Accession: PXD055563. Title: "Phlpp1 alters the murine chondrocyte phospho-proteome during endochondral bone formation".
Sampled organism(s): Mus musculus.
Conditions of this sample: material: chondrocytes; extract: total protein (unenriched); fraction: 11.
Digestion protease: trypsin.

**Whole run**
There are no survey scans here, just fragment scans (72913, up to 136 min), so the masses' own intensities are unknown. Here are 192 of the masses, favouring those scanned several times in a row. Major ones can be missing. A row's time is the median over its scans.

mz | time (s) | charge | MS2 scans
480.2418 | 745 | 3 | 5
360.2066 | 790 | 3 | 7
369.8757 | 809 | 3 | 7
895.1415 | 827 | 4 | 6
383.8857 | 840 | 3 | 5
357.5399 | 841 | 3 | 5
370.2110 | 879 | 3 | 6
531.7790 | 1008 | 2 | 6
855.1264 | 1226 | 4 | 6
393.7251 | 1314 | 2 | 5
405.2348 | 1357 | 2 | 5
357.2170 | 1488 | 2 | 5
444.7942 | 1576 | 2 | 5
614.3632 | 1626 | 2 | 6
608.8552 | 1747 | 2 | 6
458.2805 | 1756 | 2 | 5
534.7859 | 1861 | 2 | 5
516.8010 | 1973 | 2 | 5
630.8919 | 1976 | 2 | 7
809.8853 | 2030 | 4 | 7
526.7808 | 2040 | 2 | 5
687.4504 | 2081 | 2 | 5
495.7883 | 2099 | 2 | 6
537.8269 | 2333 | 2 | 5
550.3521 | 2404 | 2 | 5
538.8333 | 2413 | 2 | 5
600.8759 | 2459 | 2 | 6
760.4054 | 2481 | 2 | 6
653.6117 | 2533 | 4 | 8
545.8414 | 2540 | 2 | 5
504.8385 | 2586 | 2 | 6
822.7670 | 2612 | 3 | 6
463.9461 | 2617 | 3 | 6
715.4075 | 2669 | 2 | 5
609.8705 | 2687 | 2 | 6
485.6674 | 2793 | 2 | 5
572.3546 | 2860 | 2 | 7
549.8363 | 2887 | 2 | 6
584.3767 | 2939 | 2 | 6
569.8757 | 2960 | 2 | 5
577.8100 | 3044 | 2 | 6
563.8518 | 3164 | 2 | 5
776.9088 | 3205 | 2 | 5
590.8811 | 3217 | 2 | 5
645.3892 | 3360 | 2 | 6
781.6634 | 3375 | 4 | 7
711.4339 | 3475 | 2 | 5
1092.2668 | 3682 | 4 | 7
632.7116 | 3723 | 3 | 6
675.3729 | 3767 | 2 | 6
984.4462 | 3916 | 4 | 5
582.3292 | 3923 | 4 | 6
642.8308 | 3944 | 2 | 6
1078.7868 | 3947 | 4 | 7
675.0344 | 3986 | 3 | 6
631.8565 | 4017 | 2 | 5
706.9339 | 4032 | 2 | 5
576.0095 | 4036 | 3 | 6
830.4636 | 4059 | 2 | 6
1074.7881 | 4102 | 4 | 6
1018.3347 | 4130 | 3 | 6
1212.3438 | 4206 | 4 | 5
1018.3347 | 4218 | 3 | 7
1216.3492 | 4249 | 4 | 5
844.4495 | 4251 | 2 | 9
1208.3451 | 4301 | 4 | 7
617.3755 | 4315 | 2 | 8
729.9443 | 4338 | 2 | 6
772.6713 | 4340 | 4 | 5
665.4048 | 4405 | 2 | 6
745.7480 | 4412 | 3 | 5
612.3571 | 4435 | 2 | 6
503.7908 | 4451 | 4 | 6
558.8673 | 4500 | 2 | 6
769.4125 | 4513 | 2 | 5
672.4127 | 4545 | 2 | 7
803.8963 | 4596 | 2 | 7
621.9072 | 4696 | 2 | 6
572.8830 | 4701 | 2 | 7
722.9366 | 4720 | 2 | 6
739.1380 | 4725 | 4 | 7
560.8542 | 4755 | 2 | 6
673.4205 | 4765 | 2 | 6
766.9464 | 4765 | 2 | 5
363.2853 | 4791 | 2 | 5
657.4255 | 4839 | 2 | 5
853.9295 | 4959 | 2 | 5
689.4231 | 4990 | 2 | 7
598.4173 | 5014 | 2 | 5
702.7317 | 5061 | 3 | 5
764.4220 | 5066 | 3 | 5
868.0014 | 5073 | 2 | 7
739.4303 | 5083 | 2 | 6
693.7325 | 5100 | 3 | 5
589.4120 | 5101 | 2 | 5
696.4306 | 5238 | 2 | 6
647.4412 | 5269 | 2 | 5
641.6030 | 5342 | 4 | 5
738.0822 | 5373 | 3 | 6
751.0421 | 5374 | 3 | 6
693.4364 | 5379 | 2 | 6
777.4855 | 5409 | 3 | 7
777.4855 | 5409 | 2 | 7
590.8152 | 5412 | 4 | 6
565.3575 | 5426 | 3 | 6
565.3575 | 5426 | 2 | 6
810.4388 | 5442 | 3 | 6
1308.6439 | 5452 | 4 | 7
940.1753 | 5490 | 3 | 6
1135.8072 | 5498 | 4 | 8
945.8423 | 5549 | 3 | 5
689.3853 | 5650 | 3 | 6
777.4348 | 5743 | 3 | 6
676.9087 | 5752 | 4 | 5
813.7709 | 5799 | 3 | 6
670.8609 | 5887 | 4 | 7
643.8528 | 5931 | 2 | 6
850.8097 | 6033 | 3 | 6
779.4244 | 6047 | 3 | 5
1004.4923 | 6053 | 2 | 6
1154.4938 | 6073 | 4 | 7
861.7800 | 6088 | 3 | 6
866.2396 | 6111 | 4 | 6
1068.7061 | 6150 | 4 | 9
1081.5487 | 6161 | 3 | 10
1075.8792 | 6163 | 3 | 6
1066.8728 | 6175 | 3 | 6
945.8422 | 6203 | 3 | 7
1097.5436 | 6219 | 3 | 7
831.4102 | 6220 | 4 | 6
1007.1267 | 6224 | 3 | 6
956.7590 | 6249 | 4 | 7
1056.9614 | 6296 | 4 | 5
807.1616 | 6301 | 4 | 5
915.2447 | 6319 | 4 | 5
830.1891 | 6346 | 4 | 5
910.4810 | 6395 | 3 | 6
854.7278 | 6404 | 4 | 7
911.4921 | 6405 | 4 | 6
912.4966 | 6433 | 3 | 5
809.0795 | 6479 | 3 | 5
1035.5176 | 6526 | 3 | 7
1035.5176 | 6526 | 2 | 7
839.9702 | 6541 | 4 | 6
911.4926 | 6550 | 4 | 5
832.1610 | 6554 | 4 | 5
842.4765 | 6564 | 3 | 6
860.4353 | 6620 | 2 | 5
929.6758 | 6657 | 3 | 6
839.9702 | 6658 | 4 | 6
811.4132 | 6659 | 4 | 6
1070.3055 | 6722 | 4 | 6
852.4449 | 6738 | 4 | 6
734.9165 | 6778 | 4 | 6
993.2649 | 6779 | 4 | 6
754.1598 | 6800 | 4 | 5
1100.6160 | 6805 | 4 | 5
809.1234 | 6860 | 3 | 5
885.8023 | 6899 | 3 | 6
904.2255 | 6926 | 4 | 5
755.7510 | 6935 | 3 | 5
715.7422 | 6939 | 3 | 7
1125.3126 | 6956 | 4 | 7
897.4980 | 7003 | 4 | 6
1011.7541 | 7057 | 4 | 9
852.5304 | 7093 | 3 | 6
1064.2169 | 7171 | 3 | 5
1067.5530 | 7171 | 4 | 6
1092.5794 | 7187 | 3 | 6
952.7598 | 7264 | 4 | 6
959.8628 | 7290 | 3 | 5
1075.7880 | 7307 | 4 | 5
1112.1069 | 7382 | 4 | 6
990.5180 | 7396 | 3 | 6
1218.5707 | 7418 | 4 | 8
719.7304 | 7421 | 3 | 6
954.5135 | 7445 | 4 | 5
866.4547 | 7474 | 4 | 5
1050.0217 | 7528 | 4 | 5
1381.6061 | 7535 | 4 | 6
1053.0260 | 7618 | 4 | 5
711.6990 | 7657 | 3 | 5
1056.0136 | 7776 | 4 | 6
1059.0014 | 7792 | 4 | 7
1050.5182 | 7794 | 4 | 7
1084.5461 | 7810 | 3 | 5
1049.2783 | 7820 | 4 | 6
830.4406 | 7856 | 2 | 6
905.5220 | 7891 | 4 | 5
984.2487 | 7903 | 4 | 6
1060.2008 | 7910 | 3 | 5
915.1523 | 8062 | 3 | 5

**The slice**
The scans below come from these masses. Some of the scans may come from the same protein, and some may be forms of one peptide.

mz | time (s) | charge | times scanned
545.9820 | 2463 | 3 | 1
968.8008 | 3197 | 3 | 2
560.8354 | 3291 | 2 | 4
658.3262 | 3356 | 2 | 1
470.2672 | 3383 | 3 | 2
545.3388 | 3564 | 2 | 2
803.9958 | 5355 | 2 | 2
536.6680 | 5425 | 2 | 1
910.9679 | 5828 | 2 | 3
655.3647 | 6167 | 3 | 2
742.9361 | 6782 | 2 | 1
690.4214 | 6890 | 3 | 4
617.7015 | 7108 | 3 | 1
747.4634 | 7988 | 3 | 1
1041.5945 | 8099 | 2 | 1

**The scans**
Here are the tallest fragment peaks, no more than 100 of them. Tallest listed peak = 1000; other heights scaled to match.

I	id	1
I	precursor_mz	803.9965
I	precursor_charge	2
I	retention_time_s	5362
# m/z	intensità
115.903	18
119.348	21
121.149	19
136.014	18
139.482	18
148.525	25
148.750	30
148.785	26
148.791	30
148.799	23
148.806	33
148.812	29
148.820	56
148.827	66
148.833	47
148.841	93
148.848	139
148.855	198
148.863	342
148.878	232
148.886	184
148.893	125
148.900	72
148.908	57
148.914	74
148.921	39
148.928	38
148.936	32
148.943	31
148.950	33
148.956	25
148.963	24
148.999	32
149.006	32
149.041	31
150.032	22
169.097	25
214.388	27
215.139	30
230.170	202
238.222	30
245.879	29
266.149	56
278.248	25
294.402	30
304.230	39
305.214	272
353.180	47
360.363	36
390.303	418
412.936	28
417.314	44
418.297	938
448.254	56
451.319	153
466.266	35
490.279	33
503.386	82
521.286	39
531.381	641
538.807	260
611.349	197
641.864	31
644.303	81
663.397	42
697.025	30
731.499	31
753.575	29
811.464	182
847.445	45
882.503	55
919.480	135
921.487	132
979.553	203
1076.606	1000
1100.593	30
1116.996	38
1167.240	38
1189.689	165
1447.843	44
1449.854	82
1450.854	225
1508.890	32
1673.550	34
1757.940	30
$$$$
Best match: [TMTpro]-ILPPASLC[Carbamidomethyl]K[TMTpro] (prob. 0.99)
Assignments: 1076.606 = y7+; 418.297 = b1+; 531.381 = b2+; 390.303 = a1+; 305.214 = tag ion; 538.807 = y7++; 979.553 = y6+; 611.349 = y2+; 811.464 = y4+; 1189.689 = y8+; 451.319 = y1+; 503.386 = a2+; 266.149 = internal-PPA; 882.503 = y5+; 353.180 = internal-PPAS; 466.266 = internal-PPASL; 490.279 = y6++; 169.097 = internal-PA

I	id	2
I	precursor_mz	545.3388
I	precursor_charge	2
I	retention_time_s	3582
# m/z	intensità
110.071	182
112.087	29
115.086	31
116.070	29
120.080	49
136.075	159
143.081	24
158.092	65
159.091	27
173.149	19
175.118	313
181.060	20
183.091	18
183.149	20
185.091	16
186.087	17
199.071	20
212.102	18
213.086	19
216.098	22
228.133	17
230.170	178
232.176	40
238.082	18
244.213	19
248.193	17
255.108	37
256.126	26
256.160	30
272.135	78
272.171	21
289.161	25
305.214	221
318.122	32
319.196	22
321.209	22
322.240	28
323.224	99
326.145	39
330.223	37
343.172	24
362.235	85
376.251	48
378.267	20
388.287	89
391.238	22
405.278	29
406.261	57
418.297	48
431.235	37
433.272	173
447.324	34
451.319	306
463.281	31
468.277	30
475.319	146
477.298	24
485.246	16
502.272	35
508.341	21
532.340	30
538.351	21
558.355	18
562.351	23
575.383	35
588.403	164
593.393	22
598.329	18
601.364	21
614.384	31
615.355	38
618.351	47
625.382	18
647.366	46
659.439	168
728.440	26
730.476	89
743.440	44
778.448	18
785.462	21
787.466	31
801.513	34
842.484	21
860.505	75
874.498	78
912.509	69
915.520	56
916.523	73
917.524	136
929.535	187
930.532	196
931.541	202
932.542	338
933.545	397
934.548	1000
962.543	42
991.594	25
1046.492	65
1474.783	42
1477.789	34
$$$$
Best match: [TMTpro]-GILAAANR (prob. 0.99)
Assignments: 175.118 = y1+; 305.214 = tag ion; 659.439 = b4+; 588.403 = b3+; 475.319 = b2+; 730.476 = b5+; 362.235 = b1+; 272.135 = y2-NH3+; 158.092 = y1-NH3+; 615.355 = y6+; 431.235 = y4+; 502.272 = y5+; 801.513 = b6+; 447.324 = a2+; 112.087 = imm R-NH3; 728.440 = y7+; 289.161 = y2+; 343.172 = y3-NH3+; 598.329 = y6-NH3+; 485.246 = y5-NH3+

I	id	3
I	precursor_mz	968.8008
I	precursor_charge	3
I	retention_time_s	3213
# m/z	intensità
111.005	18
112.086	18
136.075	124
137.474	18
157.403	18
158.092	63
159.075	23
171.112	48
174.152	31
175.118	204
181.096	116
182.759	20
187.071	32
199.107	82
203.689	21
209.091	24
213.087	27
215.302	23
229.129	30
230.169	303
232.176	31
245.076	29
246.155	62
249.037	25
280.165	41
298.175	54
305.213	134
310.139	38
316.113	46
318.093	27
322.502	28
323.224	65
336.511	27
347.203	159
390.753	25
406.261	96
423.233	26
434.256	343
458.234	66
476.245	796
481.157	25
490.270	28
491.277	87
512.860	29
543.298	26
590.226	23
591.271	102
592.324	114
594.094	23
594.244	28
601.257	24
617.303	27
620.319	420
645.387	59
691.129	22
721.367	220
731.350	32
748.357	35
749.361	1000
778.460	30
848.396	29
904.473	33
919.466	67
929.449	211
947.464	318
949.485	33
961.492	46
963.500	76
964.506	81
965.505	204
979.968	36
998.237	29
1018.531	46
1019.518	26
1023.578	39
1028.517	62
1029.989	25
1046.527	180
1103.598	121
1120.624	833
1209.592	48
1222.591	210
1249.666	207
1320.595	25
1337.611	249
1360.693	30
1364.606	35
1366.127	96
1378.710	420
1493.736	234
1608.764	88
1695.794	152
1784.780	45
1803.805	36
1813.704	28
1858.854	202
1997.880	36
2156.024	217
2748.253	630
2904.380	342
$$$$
Best match: [TMTpro]-EGEEPTVYSDDEEPK[TMTpro]DETAR (prob. 0.99)
Assignments: 749.361 = b4+; 1120.624 = y7+; 476.245 = y4+; 1378.710 = y9+; 620.319 = b3+; 434.256 = b1+; 2904.380 = precursor+; 947.464 = b6+; 1493.736 = y10+; 721.367 = a4+; 2156.024 = y16+; 929.449 = b6-H2O+; 1249.666 = y8+; 175.118 = y1+; 1858.854 = y13+; 1046.527 = b7+; 347.203 = y3+; 1695.794 = y12+; 305.213 = tag ion; 136.075 = imm Y; 1103.598 = y7-NH3+; 181.096 = internal-PT-H2O; 592.324 = a3+; 591.271 = y5+; 406.261 = a1+; 1608.764 = y11+; 491.277 = b2+; 199.107 = internal-PT; 919.466 = a6+; 458.234 = y4-H2O+; 158.092 = y1-NH3+; 246.155 = y2+; 1028.517 = b7-H2O+; 645.387 = internal-PK[TMTpro]D; 298.175 = internal-PTV; 171.112 = internal-PT-CO; 1209.592 = b8+; 316.113 = internal-GEE; 1018.531 = a7+; 280.165 = internal-PTV-H2O; 1023.578 = y6+; 731.350 = b4-H2O+; 187.071 = internal-GE; 1360.693 = y9-H2O+; 229.129 = y2-NH3+; 848.396 = y12++; 245.076 = internal-DE; 318.093 = internal-SDD; 481.157 = internal-YSDD; 1029.989 = y15++; 159.075 = internal-GE-CO; 112.086 = imm R-NH3

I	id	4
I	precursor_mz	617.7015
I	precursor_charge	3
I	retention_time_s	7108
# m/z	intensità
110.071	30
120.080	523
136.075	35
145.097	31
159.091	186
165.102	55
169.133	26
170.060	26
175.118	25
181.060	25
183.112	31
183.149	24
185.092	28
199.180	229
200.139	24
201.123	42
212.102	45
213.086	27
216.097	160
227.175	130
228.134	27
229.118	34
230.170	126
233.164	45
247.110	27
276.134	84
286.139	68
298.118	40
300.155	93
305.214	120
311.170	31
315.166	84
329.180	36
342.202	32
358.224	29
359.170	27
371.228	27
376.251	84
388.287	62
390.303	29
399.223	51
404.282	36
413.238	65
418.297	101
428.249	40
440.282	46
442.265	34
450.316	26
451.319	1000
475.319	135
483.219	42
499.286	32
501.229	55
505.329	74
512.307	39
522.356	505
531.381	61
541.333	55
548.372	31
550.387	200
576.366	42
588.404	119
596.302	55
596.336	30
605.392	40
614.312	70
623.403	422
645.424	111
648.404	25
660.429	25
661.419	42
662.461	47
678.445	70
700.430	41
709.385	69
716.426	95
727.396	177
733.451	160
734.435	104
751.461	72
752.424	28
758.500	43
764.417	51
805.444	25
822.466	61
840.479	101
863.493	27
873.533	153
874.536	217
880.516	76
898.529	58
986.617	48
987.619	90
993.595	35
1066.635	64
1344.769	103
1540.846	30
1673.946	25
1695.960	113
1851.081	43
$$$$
Best match: LLSQVADILFQTAK[TMTpro] (prob. 0.99)
Assignments: 451.319 = y1+; 120.080 = imm F; 522.356 = y2+; 623.403 = y3+; 199.180 = a2+; 727.396 = b7+; 733.451 = y4-H2O+; 216.097 = internal-SQ; 227.175 = b2+; 305.214 = tag ion; 734.435 = y4-NH3+; 840.479 = b8+; 300.155 = internal-ADI; 276.134 = internal-FQ; 315.166 = internal-SQV; 880.516 = y5-H2O+; 505.329 = y2-NH3+; 751.461 = y4+; 709.385 = b7-H2O+; 286.139 = internal-VAD; 413.238 = internal-ADIL; 822.466 = b8-H2O+; 898.529 = y5+; 541.333 = b5+; 399.223 = internal-VADI; 1851.081 = precursor+; 201.123 = internal-LS; 605.392 = y3-H2O+; 428.249 = internal-LSQV; 329.180 = internal-LSQ; 993.595 = y6-H2O+; 229.118 = internal-DI; 442.265 = b4+; 342.202 = internal-DIL; 311.170 = internal-LSQ-H2O; 183.112 = internal-LS-H2O; 228.134 = internal-QV; 200.139 = internal-QV-CO

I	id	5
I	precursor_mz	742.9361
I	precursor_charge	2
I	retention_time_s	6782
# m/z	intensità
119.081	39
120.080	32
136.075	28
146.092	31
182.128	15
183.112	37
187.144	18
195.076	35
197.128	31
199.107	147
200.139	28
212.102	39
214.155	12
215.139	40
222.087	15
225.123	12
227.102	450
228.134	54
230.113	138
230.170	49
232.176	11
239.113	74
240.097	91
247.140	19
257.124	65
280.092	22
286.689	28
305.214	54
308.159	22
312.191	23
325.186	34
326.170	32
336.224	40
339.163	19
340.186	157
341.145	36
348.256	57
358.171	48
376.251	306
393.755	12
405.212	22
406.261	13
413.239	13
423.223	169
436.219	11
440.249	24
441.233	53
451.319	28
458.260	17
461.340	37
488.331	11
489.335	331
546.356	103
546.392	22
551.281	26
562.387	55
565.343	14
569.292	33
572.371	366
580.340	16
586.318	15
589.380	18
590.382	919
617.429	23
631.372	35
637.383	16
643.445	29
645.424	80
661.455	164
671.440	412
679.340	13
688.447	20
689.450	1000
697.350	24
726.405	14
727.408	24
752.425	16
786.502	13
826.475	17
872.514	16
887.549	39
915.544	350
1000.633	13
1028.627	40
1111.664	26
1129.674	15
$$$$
Best match: unassigned

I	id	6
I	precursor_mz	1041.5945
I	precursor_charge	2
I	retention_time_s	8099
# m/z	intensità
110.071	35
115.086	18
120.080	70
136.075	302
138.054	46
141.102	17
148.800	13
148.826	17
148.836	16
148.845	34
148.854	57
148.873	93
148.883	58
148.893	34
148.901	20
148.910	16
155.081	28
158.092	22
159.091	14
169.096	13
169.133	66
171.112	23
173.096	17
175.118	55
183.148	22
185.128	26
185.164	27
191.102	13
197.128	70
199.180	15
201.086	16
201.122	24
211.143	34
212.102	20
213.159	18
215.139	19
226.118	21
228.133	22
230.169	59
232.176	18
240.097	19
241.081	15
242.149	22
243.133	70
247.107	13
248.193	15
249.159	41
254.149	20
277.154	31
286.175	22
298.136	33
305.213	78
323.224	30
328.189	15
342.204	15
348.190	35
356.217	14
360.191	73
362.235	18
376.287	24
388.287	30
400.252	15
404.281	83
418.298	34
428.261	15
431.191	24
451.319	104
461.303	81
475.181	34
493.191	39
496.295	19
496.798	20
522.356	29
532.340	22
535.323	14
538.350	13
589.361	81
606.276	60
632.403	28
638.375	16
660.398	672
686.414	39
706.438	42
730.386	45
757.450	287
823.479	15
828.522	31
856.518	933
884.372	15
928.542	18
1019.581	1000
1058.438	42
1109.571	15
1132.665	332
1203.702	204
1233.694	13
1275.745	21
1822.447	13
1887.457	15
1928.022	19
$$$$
Best match: [TMTpro]-VGAGAPVYLAAVLEYLTA (prob. 0.99)
Assignments: 1019.581 = b8+; 856.518 = b7+; 660.398 = b5+; 1132.665 = b9+; 136.075 = imm Y; 757.450 = b6+; 1203.702 = b10+; 404.281 = b1+; 589.361 = b4+; 461.303 = b2+; 305.213 = tag ion; 360.191 = internal-PVY; 243.133 = internal-LE; 197.128 = internal-PV; 169.133 = internal-PV-CO; 249.159 = internal-YL-CO; 348.190 = internal-YLA; 277.154 = internal-YL; 828.522 = a7+; 632.403 = a5+; 185.164 = internal-VL-CO; 185.128 = internal-LA; 376.287 = a1+; 171.112 = internal-AV; 532.340 = b3+; 242.149 = internal-AAV; 286.175 = y3-H2O+; 226.118 = internal-GAP; 215.139 = internal-LT; 213.159 = internal-VL; 141.102 = internal-AP-CO; 342.204 = internal-VLE; 169.096 = internal-AP; 191.102 = y2+

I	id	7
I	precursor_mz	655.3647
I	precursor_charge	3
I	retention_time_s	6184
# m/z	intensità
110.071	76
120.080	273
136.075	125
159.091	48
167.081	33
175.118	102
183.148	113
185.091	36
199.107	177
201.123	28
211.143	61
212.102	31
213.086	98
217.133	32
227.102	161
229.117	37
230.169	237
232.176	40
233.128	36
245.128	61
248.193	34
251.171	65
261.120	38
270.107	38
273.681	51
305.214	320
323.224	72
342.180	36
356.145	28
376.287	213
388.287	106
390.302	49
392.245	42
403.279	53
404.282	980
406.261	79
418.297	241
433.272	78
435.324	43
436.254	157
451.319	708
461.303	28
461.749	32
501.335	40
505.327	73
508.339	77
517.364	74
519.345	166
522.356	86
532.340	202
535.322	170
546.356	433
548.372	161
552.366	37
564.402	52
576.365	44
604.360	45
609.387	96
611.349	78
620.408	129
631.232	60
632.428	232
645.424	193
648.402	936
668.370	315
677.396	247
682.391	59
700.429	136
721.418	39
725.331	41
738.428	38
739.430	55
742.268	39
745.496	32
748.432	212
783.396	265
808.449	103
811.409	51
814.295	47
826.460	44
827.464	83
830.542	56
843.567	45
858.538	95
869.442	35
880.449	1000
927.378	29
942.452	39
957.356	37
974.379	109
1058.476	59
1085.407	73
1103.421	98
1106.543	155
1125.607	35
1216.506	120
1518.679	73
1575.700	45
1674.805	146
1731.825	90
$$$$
Best match: [TMTpro]-VPFPIPEPDGC[Carbamidomethyl]K[TMTpro] (prob. 0.99)
Assignments: 880.449 = y5+; 404.282 = b1+; 648.402 = b3+; 451.319 = y1+; 305.214 = tag ion; 668.370 = y3+; 120.080 = imm F; 783.396 = y4+; 376.287 = a1+; 199.107 = internal-PE-CO; 227.102 = internal-PE; 1106.543 = y7+; 620.408 = a3+; 183.148 = internal-PI-CO; 213.086 = internal-PD; 858.538 = b5+; 611.349 = y2+; 211.143 = internal-PI; 245.128 = internal-PF; 830.542 = a5+; 501.335 = b2+; 270.107 = internal-PDG; 185.091 = internal-PD-CO; 342.180 = internal-PFP; 217.133 = internal-PF-CO

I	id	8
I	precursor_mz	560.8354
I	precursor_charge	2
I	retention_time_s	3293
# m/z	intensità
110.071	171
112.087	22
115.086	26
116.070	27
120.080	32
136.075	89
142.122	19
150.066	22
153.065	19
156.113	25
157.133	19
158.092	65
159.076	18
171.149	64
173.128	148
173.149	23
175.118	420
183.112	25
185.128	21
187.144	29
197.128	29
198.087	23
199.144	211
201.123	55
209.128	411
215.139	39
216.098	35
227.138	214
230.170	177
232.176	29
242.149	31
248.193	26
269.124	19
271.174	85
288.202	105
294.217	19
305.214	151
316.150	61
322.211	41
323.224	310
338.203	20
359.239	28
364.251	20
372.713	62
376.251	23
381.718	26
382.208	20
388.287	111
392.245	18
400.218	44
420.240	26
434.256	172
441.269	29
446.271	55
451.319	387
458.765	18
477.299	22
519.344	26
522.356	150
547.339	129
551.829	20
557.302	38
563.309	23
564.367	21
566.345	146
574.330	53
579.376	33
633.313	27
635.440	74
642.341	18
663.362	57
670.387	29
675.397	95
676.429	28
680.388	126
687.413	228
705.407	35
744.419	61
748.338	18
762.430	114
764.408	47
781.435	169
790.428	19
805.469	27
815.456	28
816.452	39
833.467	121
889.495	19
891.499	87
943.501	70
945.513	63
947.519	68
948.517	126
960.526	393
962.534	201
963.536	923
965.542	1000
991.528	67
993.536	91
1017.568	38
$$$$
Best match: [TMTpro]-EIQSALR (prob. 0.99)
Assignments: 175.118 = y1+; 687.413 = y6+; 434.256 = b1+; 305.214 = tag ion; 547.339 = b2+; 833.467 = b5+; 762.430 = b4+; 288.202 = y2+; 675.397 = b3+; 271.174 = y2-NH3+; 158.092 = y1-NH3+; 744.419 = b4-H2O+; 446.271 = y4+; 574.330 = y5+; 557.302 = y5-NH3+; 670.387 = y6-NH3+; 815.456 = b5-H2O+; 359.239 = y3+; 805.469 = a5+; 519.344 = a2+; 112.087 = imm R-NH3; 551.829 = precursor-H2O++

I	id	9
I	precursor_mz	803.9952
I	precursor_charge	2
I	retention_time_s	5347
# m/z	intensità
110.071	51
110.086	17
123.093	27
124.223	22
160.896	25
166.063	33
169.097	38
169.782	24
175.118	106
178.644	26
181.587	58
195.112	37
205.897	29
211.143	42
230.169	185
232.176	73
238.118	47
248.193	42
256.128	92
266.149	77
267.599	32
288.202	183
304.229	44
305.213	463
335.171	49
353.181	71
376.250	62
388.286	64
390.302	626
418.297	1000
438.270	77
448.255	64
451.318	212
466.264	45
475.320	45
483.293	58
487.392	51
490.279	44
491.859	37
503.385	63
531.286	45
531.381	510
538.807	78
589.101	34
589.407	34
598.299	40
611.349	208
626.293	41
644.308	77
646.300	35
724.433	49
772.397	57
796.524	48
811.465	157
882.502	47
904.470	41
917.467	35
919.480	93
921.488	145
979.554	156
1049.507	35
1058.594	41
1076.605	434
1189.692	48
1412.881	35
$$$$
Same precursor as scan 1 and at about the same time. Shared peaks include that scan's y2+, y4+, y5+, y6+, y6++, y7+, y7++ and y8+.
Best match: [TMTpro]-ILPPASLC[Carbamidomethyl]K[TMTpro] (prob. 0.99)
Assignments: 418.297 = b1+; 390.302 = a1+; 531.381 = b2+; 305.213 = tag ion; 1076.605 = y7+; 451.318 = y1+; 611.349 = y2+; 811.465 = y4+; 979.554 = y6+; 256.128 = internal-PAS; 538.807 = y7++; 266.149 = internal-PPA; 353.181 = internal-PPAS; 503.385 = a2+; 724.433 = y3+; 1189.692 = y8+; 796.524 = b5+; 882.502 = y5+; 238.118 = internal-PAS-H2O; 466.264 = internal-PPASL; 490.279 = y6++; 211.143 = internal-LP; 626.293 = internal-PPASLC[Carbamidomethyl]; 1058.594 = y7-H2O+; 169.097 = internal-PA; 195.112 = internal-PP

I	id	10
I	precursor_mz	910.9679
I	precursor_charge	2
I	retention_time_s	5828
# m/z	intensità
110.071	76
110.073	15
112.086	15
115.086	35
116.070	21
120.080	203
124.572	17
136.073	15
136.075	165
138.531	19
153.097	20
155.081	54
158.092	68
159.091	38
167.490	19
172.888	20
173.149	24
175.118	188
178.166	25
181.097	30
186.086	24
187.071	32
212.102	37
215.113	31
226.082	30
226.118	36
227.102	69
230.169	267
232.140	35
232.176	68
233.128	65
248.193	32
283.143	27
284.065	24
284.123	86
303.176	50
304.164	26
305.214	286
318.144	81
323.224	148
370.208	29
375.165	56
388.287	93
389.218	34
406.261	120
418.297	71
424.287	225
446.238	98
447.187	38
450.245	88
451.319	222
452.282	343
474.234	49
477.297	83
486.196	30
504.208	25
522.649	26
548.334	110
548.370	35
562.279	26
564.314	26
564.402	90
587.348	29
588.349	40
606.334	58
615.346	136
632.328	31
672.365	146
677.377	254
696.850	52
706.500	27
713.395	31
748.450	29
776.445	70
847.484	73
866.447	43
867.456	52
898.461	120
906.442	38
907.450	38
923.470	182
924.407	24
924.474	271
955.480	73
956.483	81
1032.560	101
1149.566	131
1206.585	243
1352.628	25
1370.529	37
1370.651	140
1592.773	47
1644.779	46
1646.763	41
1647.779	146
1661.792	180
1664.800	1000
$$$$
Best match: [TMTpro]-FYGPEGPYGVFAGR (prob. 0.99)
Assignments: 452.282 = b1+; 305.214 = tag ion; 1206.585 = y12+; 424.287 = a1+; 120.080 = imm F; 175.118 = y1+; 923.470 = y9+; 136.075 = imm Y; 672.365 = b3+; 615.346 = b2+; 1149.566 = y11+; 898.461 = b5+; 450.245 = y4+; 284.123 = internal-GPE; 318.144 = internal-YGP; 956.483 = b6+ iso1; 955.480 = b6+; 158.092 = y1-NH3+; 606.334 = y6+; 375.165 = internal-GPYG; 303.176 = y3+; 866.447 = y8+; 447.187 = internal-YGPE; 907.450 = y9-NH3+ iso1; 906.442 = y9-NH3+; 232.140 = y2+; 215.113 = y2-NH3+; 587.348 = a2+; 304.164 = internal-GVF; 1352.628 = y13-NH3+; 112.086 = imm R-NH3

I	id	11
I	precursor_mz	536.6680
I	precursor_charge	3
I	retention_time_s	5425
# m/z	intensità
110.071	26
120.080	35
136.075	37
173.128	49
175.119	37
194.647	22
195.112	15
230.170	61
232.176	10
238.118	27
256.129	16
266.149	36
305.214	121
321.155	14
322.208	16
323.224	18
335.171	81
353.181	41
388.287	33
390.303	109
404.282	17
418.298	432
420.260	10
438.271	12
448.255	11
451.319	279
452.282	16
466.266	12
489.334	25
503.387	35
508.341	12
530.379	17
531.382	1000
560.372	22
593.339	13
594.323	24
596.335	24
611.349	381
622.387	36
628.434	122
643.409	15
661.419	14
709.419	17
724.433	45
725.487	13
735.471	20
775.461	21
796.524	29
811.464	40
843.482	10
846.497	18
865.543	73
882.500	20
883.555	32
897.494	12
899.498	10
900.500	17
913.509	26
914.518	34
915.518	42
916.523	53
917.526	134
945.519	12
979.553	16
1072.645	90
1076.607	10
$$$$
Best match: [TMTpro]-ILPPASLC[Carbamidomethyl]K[TMTpro] selected as M+1 (prob. 0.99)
Assignments: 531.382 = b2+; 418.298 = b1+; 611.349 = y2+; 451.319 = y1+; 628.434 = b3+; 305.214 = tag ion; 390.303 = a1+; 865.543 = b6-H2O+; 724.433 = y3+; 353.181 = internal-PPAS; 811.464 = y4+; 266.149 = internal-PPA; 503.387 = a2+; 883.555 = b6+; 796.524 = b5+; 238.118 = internal-PAS-H2O; 594.323 = y2-NH3+; 882.500 = y5+; 979.553 = y6+; 256.129 = internal-PAS; 195.112 = internal-PP; 593.339 = y2-H2O+; 725.487 = b4+; 466.266 = internal-PPASL; 1076.607 = y7+

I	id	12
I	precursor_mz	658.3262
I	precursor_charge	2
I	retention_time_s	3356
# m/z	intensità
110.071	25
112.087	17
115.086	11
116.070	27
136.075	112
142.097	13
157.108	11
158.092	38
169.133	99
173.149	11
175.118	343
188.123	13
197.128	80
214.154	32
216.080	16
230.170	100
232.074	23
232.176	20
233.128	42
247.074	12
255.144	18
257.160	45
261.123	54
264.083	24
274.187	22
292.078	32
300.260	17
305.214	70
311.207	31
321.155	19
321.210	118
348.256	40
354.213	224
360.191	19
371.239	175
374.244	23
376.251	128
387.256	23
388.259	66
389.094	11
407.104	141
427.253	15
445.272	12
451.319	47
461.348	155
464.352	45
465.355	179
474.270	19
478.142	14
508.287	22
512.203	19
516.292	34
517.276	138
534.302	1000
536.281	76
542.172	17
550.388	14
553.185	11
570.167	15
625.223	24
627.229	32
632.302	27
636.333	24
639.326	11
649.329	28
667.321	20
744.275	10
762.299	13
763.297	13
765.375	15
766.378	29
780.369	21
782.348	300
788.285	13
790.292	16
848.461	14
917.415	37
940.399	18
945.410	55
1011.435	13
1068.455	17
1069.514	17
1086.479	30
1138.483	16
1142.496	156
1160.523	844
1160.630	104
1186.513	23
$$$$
Best match: [TMTpro]-AC[Carbamidomethyl]MDYPVR (prob. 0.99)
Assignments: 534.302 = y4+; 175.118 = y1+; 782.348 = b4+; 354.213 = y3-NH3+; 371.239 = y3+; 407.104 = internal-C[Carbamidomethyl]MD; 517.276 = y4-NH3+; 376.251 = b1+; 136.075 = imm Y; 169.133 = internal-PV-CO; 197.128 = internal-PV; 536.281 = b2+; 305.214 = tag ion; 945.410 = b5+; 261.123 = internal-YP; 257.160 = y2-NH3+; 233.128 = internal-YP-CO; 348.256 = a1+; 158.092 = y1-NH3+; 917.415 = a5+; 516.292 = y4-H2O+; 292.078 = internal-C[Carbamidomethyl]M; 649.329 = y5+; 632.302 = y5-NH3+; 264.083 = internal-C[Carbamidomethyl]M-CO; 508.287 = a2+; 274.187 = y2+; 780.369 = y6+; 667.321 = b3+; 360.191 = internal-YPV; 940.399 = y7+; 112.087 = imm R-NH3; 570.167 = internal-C[Carbamidomethyl]MDY; 247.074 = internal-MD; 157.108 = y1-H2O+; 639.326 = a3+

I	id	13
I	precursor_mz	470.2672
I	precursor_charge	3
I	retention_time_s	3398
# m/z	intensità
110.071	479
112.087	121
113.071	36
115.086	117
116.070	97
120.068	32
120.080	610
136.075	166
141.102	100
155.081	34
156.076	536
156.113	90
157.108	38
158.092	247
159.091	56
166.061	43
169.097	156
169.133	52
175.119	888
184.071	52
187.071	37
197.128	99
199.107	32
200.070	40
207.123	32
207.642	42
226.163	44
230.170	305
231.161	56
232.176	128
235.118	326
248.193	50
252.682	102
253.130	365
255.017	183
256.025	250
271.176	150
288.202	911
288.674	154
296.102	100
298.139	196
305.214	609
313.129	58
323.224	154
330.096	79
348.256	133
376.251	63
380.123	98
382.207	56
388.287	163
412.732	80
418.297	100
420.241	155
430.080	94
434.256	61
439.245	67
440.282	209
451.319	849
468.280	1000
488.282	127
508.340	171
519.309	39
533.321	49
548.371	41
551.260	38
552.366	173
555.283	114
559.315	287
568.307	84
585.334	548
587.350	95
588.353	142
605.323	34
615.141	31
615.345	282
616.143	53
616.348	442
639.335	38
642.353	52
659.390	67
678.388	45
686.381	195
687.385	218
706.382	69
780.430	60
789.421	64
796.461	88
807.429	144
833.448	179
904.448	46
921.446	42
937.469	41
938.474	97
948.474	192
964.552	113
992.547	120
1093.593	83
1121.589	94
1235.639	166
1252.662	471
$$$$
Best match: [TMTpro]-RDFTPAELR (prob. 0.99)
Assignments: 288.202 = y2+; 175.119 = y1+; 120.080 = imm F; 305.214 = tag ion; 585.334 = y5+; 559.315 = b2-NH3+; 158.092 = y1-NH3+; 298.139 = internal-PAE; 686.381 = y6+; 948.474 = y8+; 833.448 = y7+; 288.674 = b2++; 271.176 = y2-NH3+; 807.429 = b4-NH3+; 488.282 = y4+; 112.087 = imm R-NH3; 992.547 = b6+; 964.552 = a6+; 1121.589 = b7+; 568.307 = y5-NH3+; 1093.593 = a7+; 412.732 = b4++; 706.382 = b3-NH3+; 231.161 = b1++; 157.108 = y1-H2O+

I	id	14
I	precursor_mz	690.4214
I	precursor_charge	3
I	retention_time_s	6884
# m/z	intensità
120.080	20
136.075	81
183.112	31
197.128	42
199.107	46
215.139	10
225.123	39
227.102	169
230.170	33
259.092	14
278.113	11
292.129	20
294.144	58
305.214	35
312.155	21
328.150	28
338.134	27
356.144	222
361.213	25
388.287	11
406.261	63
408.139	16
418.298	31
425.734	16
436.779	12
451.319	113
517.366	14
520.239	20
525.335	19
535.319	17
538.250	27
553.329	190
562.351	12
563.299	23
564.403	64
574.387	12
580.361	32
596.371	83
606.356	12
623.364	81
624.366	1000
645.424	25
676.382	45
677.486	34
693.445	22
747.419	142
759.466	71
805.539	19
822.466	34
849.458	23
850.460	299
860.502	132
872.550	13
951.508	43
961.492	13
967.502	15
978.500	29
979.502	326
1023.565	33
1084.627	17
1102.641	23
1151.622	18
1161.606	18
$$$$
Best match: [TMTpro]-EELALYQIQLLK[TMTpro] (prob. 0.99)
Assignments: 747.419 = b4+; 860.502 = b5+; 451.319 = y1+; 136.075 = imm Y; 564.403 = y2+; 406.261 = a1+; 676.382 = b3+; 305.214 = tag ion; 677.486 = y3+; 1023.565 = b6+; 563.299 = b2+; 805.539 = y4+; 1151.622 = b7+

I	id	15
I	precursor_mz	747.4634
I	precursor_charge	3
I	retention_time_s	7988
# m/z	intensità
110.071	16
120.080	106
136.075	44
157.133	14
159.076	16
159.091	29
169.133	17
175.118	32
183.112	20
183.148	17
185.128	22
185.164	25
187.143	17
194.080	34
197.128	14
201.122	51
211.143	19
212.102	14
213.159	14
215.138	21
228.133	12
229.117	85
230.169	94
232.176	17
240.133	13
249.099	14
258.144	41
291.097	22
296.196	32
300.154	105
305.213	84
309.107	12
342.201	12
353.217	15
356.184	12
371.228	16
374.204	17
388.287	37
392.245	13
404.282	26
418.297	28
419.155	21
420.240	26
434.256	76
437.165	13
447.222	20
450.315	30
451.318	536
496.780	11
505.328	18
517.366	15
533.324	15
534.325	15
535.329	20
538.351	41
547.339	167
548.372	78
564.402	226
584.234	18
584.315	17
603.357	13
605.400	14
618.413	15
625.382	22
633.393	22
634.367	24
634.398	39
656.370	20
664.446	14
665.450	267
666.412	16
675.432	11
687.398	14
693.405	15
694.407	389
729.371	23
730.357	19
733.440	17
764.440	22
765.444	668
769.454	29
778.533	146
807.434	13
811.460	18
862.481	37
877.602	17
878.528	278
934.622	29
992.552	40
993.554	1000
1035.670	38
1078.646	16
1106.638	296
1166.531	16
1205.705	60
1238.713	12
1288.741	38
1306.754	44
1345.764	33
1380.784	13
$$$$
Best match: [TMTpro]-ELFALDLVTGVLTIK[TMTpro] (prob. 0.99)
Assignments: 993.554 = b6+; 765.444 = b4+; 451.318 = y1+; 694.407 = b3+; 1106.638 = b7+; 878.528 = b5+; 665.450 = y3+; 564.402 = y2+; 547.339 = b2+; 778.533 = y4+; 120.080 = imm F; 300.154 = internal-ALD; 229.117 = internal-LD; 305.213 = tag ion; 434.256 = b1+; 1205.705 = b8+; 201.122 = internal-VT; 1306.754 = b9+; 258.144 = internal-VTG; 1288.741 = b9-H2O+; 1035.670 = y7+; 1345.764 = b10-H2O+; 934.622 = y6+; 185.164 = internal-LV-CO; 185.128 = internal-AL; 215.138 = internal-LT; 447.222 = internal-FALD; 183.112 = internal-VT-H2O; 187.143 = internal-LT-CO; 877.602 = y5+; 1078.646 = a7+; 371.228 = internal-LVTG; 666.412 = a3+; 159.076 = internal-TG; 213.159 = internal-LV; 197.128 = internal-LT-H2O; 157.133 = internal-AL-CO; 240.133 = internal-VTG-H2O; 342.201 = internal-LDL

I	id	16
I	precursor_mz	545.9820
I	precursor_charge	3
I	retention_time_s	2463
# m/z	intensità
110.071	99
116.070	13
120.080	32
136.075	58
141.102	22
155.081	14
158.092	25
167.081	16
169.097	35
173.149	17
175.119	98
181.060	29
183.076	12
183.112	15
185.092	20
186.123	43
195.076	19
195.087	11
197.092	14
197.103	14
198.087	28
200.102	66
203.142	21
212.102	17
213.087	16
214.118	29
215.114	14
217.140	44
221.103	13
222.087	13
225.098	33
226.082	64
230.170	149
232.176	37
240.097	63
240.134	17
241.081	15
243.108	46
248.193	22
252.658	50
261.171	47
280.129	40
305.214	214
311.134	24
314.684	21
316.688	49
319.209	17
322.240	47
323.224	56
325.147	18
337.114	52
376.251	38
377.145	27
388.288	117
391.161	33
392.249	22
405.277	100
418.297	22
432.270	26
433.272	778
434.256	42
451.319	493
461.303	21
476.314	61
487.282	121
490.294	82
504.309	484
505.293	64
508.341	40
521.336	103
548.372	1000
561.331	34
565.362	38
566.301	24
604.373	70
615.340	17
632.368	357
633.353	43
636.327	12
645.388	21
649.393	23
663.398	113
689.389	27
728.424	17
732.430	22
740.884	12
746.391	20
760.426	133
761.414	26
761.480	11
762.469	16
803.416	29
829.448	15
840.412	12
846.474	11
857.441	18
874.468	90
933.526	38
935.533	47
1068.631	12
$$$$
Best match: [TMTpro]-QAQQNVDPK[TMTpro] (prob. 0.99)
Assignments: 548.372 = y2+; 433.272 = b1+; 451.319 = y1+; 504.309 = b2+; 632.368 = b3+; 305.214 = tag ion; 760.426 = b4+; 487.282 = b2-NH3+; 663.398 = y3+; 405.277 = a1+; 874.468 = b5+; 604.373 = a3+; 200.102 = internal-AQ; 476.314 = a2+; 243.108 = internal-QN; 186.123 = internal-NV-CO; 214.118 = internal-NV; 732.430 = a4+; 645.388 = y3-H2O+; 185.092 = internal-DP-CO; 857.441 = b5-NH3+; 615.340 = b3-NH3+; 213.087 = internal-DP; 762.469 = y4+; 215.114 = internal-QN-CO; 846.474 = a5+

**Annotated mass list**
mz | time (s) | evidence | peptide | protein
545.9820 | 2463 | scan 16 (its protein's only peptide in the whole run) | [TMTpro]-QAQQNVDPK[TMTpro] | Ccnd1 (rests on one peptide)
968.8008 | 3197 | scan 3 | [TMTpro]-EGEEPTVYSDDEEPK[TMTpro]DETAR | Pgrmc1
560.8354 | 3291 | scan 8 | [TMTpro]-EIQSALR | Kiaa1549
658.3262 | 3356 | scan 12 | [TMTpro]-AC[Carbamidomethyl]MDYPVR | Pttg1ip
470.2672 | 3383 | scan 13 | [TMTpro]-RDFTPAELR | Pgrmc1
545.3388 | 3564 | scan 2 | [TMTpro]-GILAAANR | Umps
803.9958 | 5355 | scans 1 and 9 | [TMTpro]-ILPPASLC[Carbamidomethyl]K[TMTpro] | Pttg1ip
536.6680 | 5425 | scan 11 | [TMTpro]-ILPPASLC[Carbamidomethyl]K[TMTpro] selected as M+1 | Pttg1ip
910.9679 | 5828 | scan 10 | [TMTpro]-FYGPEGPYGVFAGR | Pgrmc1
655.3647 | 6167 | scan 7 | [TMTpro]-VPFPIPEPDGC[Carbamidomethyl]K[TMTpro] | Npc2
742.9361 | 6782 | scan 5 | unassigned | -
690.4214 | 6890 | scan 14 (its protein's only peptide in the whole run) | [TMTpro]-EELALYQIQLLK[TMTpro] | Coasy (rests on one peptide)
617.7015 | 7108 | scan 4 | LLSQVADILFQTAK[TMTpro] | Umps
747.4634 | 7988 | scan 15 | [TMTpro]-ELFALDLVTGVLTIK[TMTpro] | Pcdhgc3
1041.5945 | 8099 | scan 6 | [TMTpro]-VGAGAPVYLAAVLEYLTA | H2ax (or a close relative)

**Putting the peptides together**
- Scans 1, 9, 11 and 12: 2 peptides of Pituitary tumor-transforming gene 1 protein-interacting protein (Pttg1ip, Q8R143). These scans cover residues 62-69 and 71-79 of its 174 residues.
- Scans 2 and 4: 2 peptides of Uridine 5'-monophosphate synthase (Umps, P13439). These scans cover residues 49-62 and 452-459 of its 481 residues.
- Scans 3, 10 and 13: 3 peptides of Membrane-associated progesterone receptor component 1 (Pgrmc1, O55022). These scans cover residues 71-79, 106-119 and 173-192 of its 195 residues.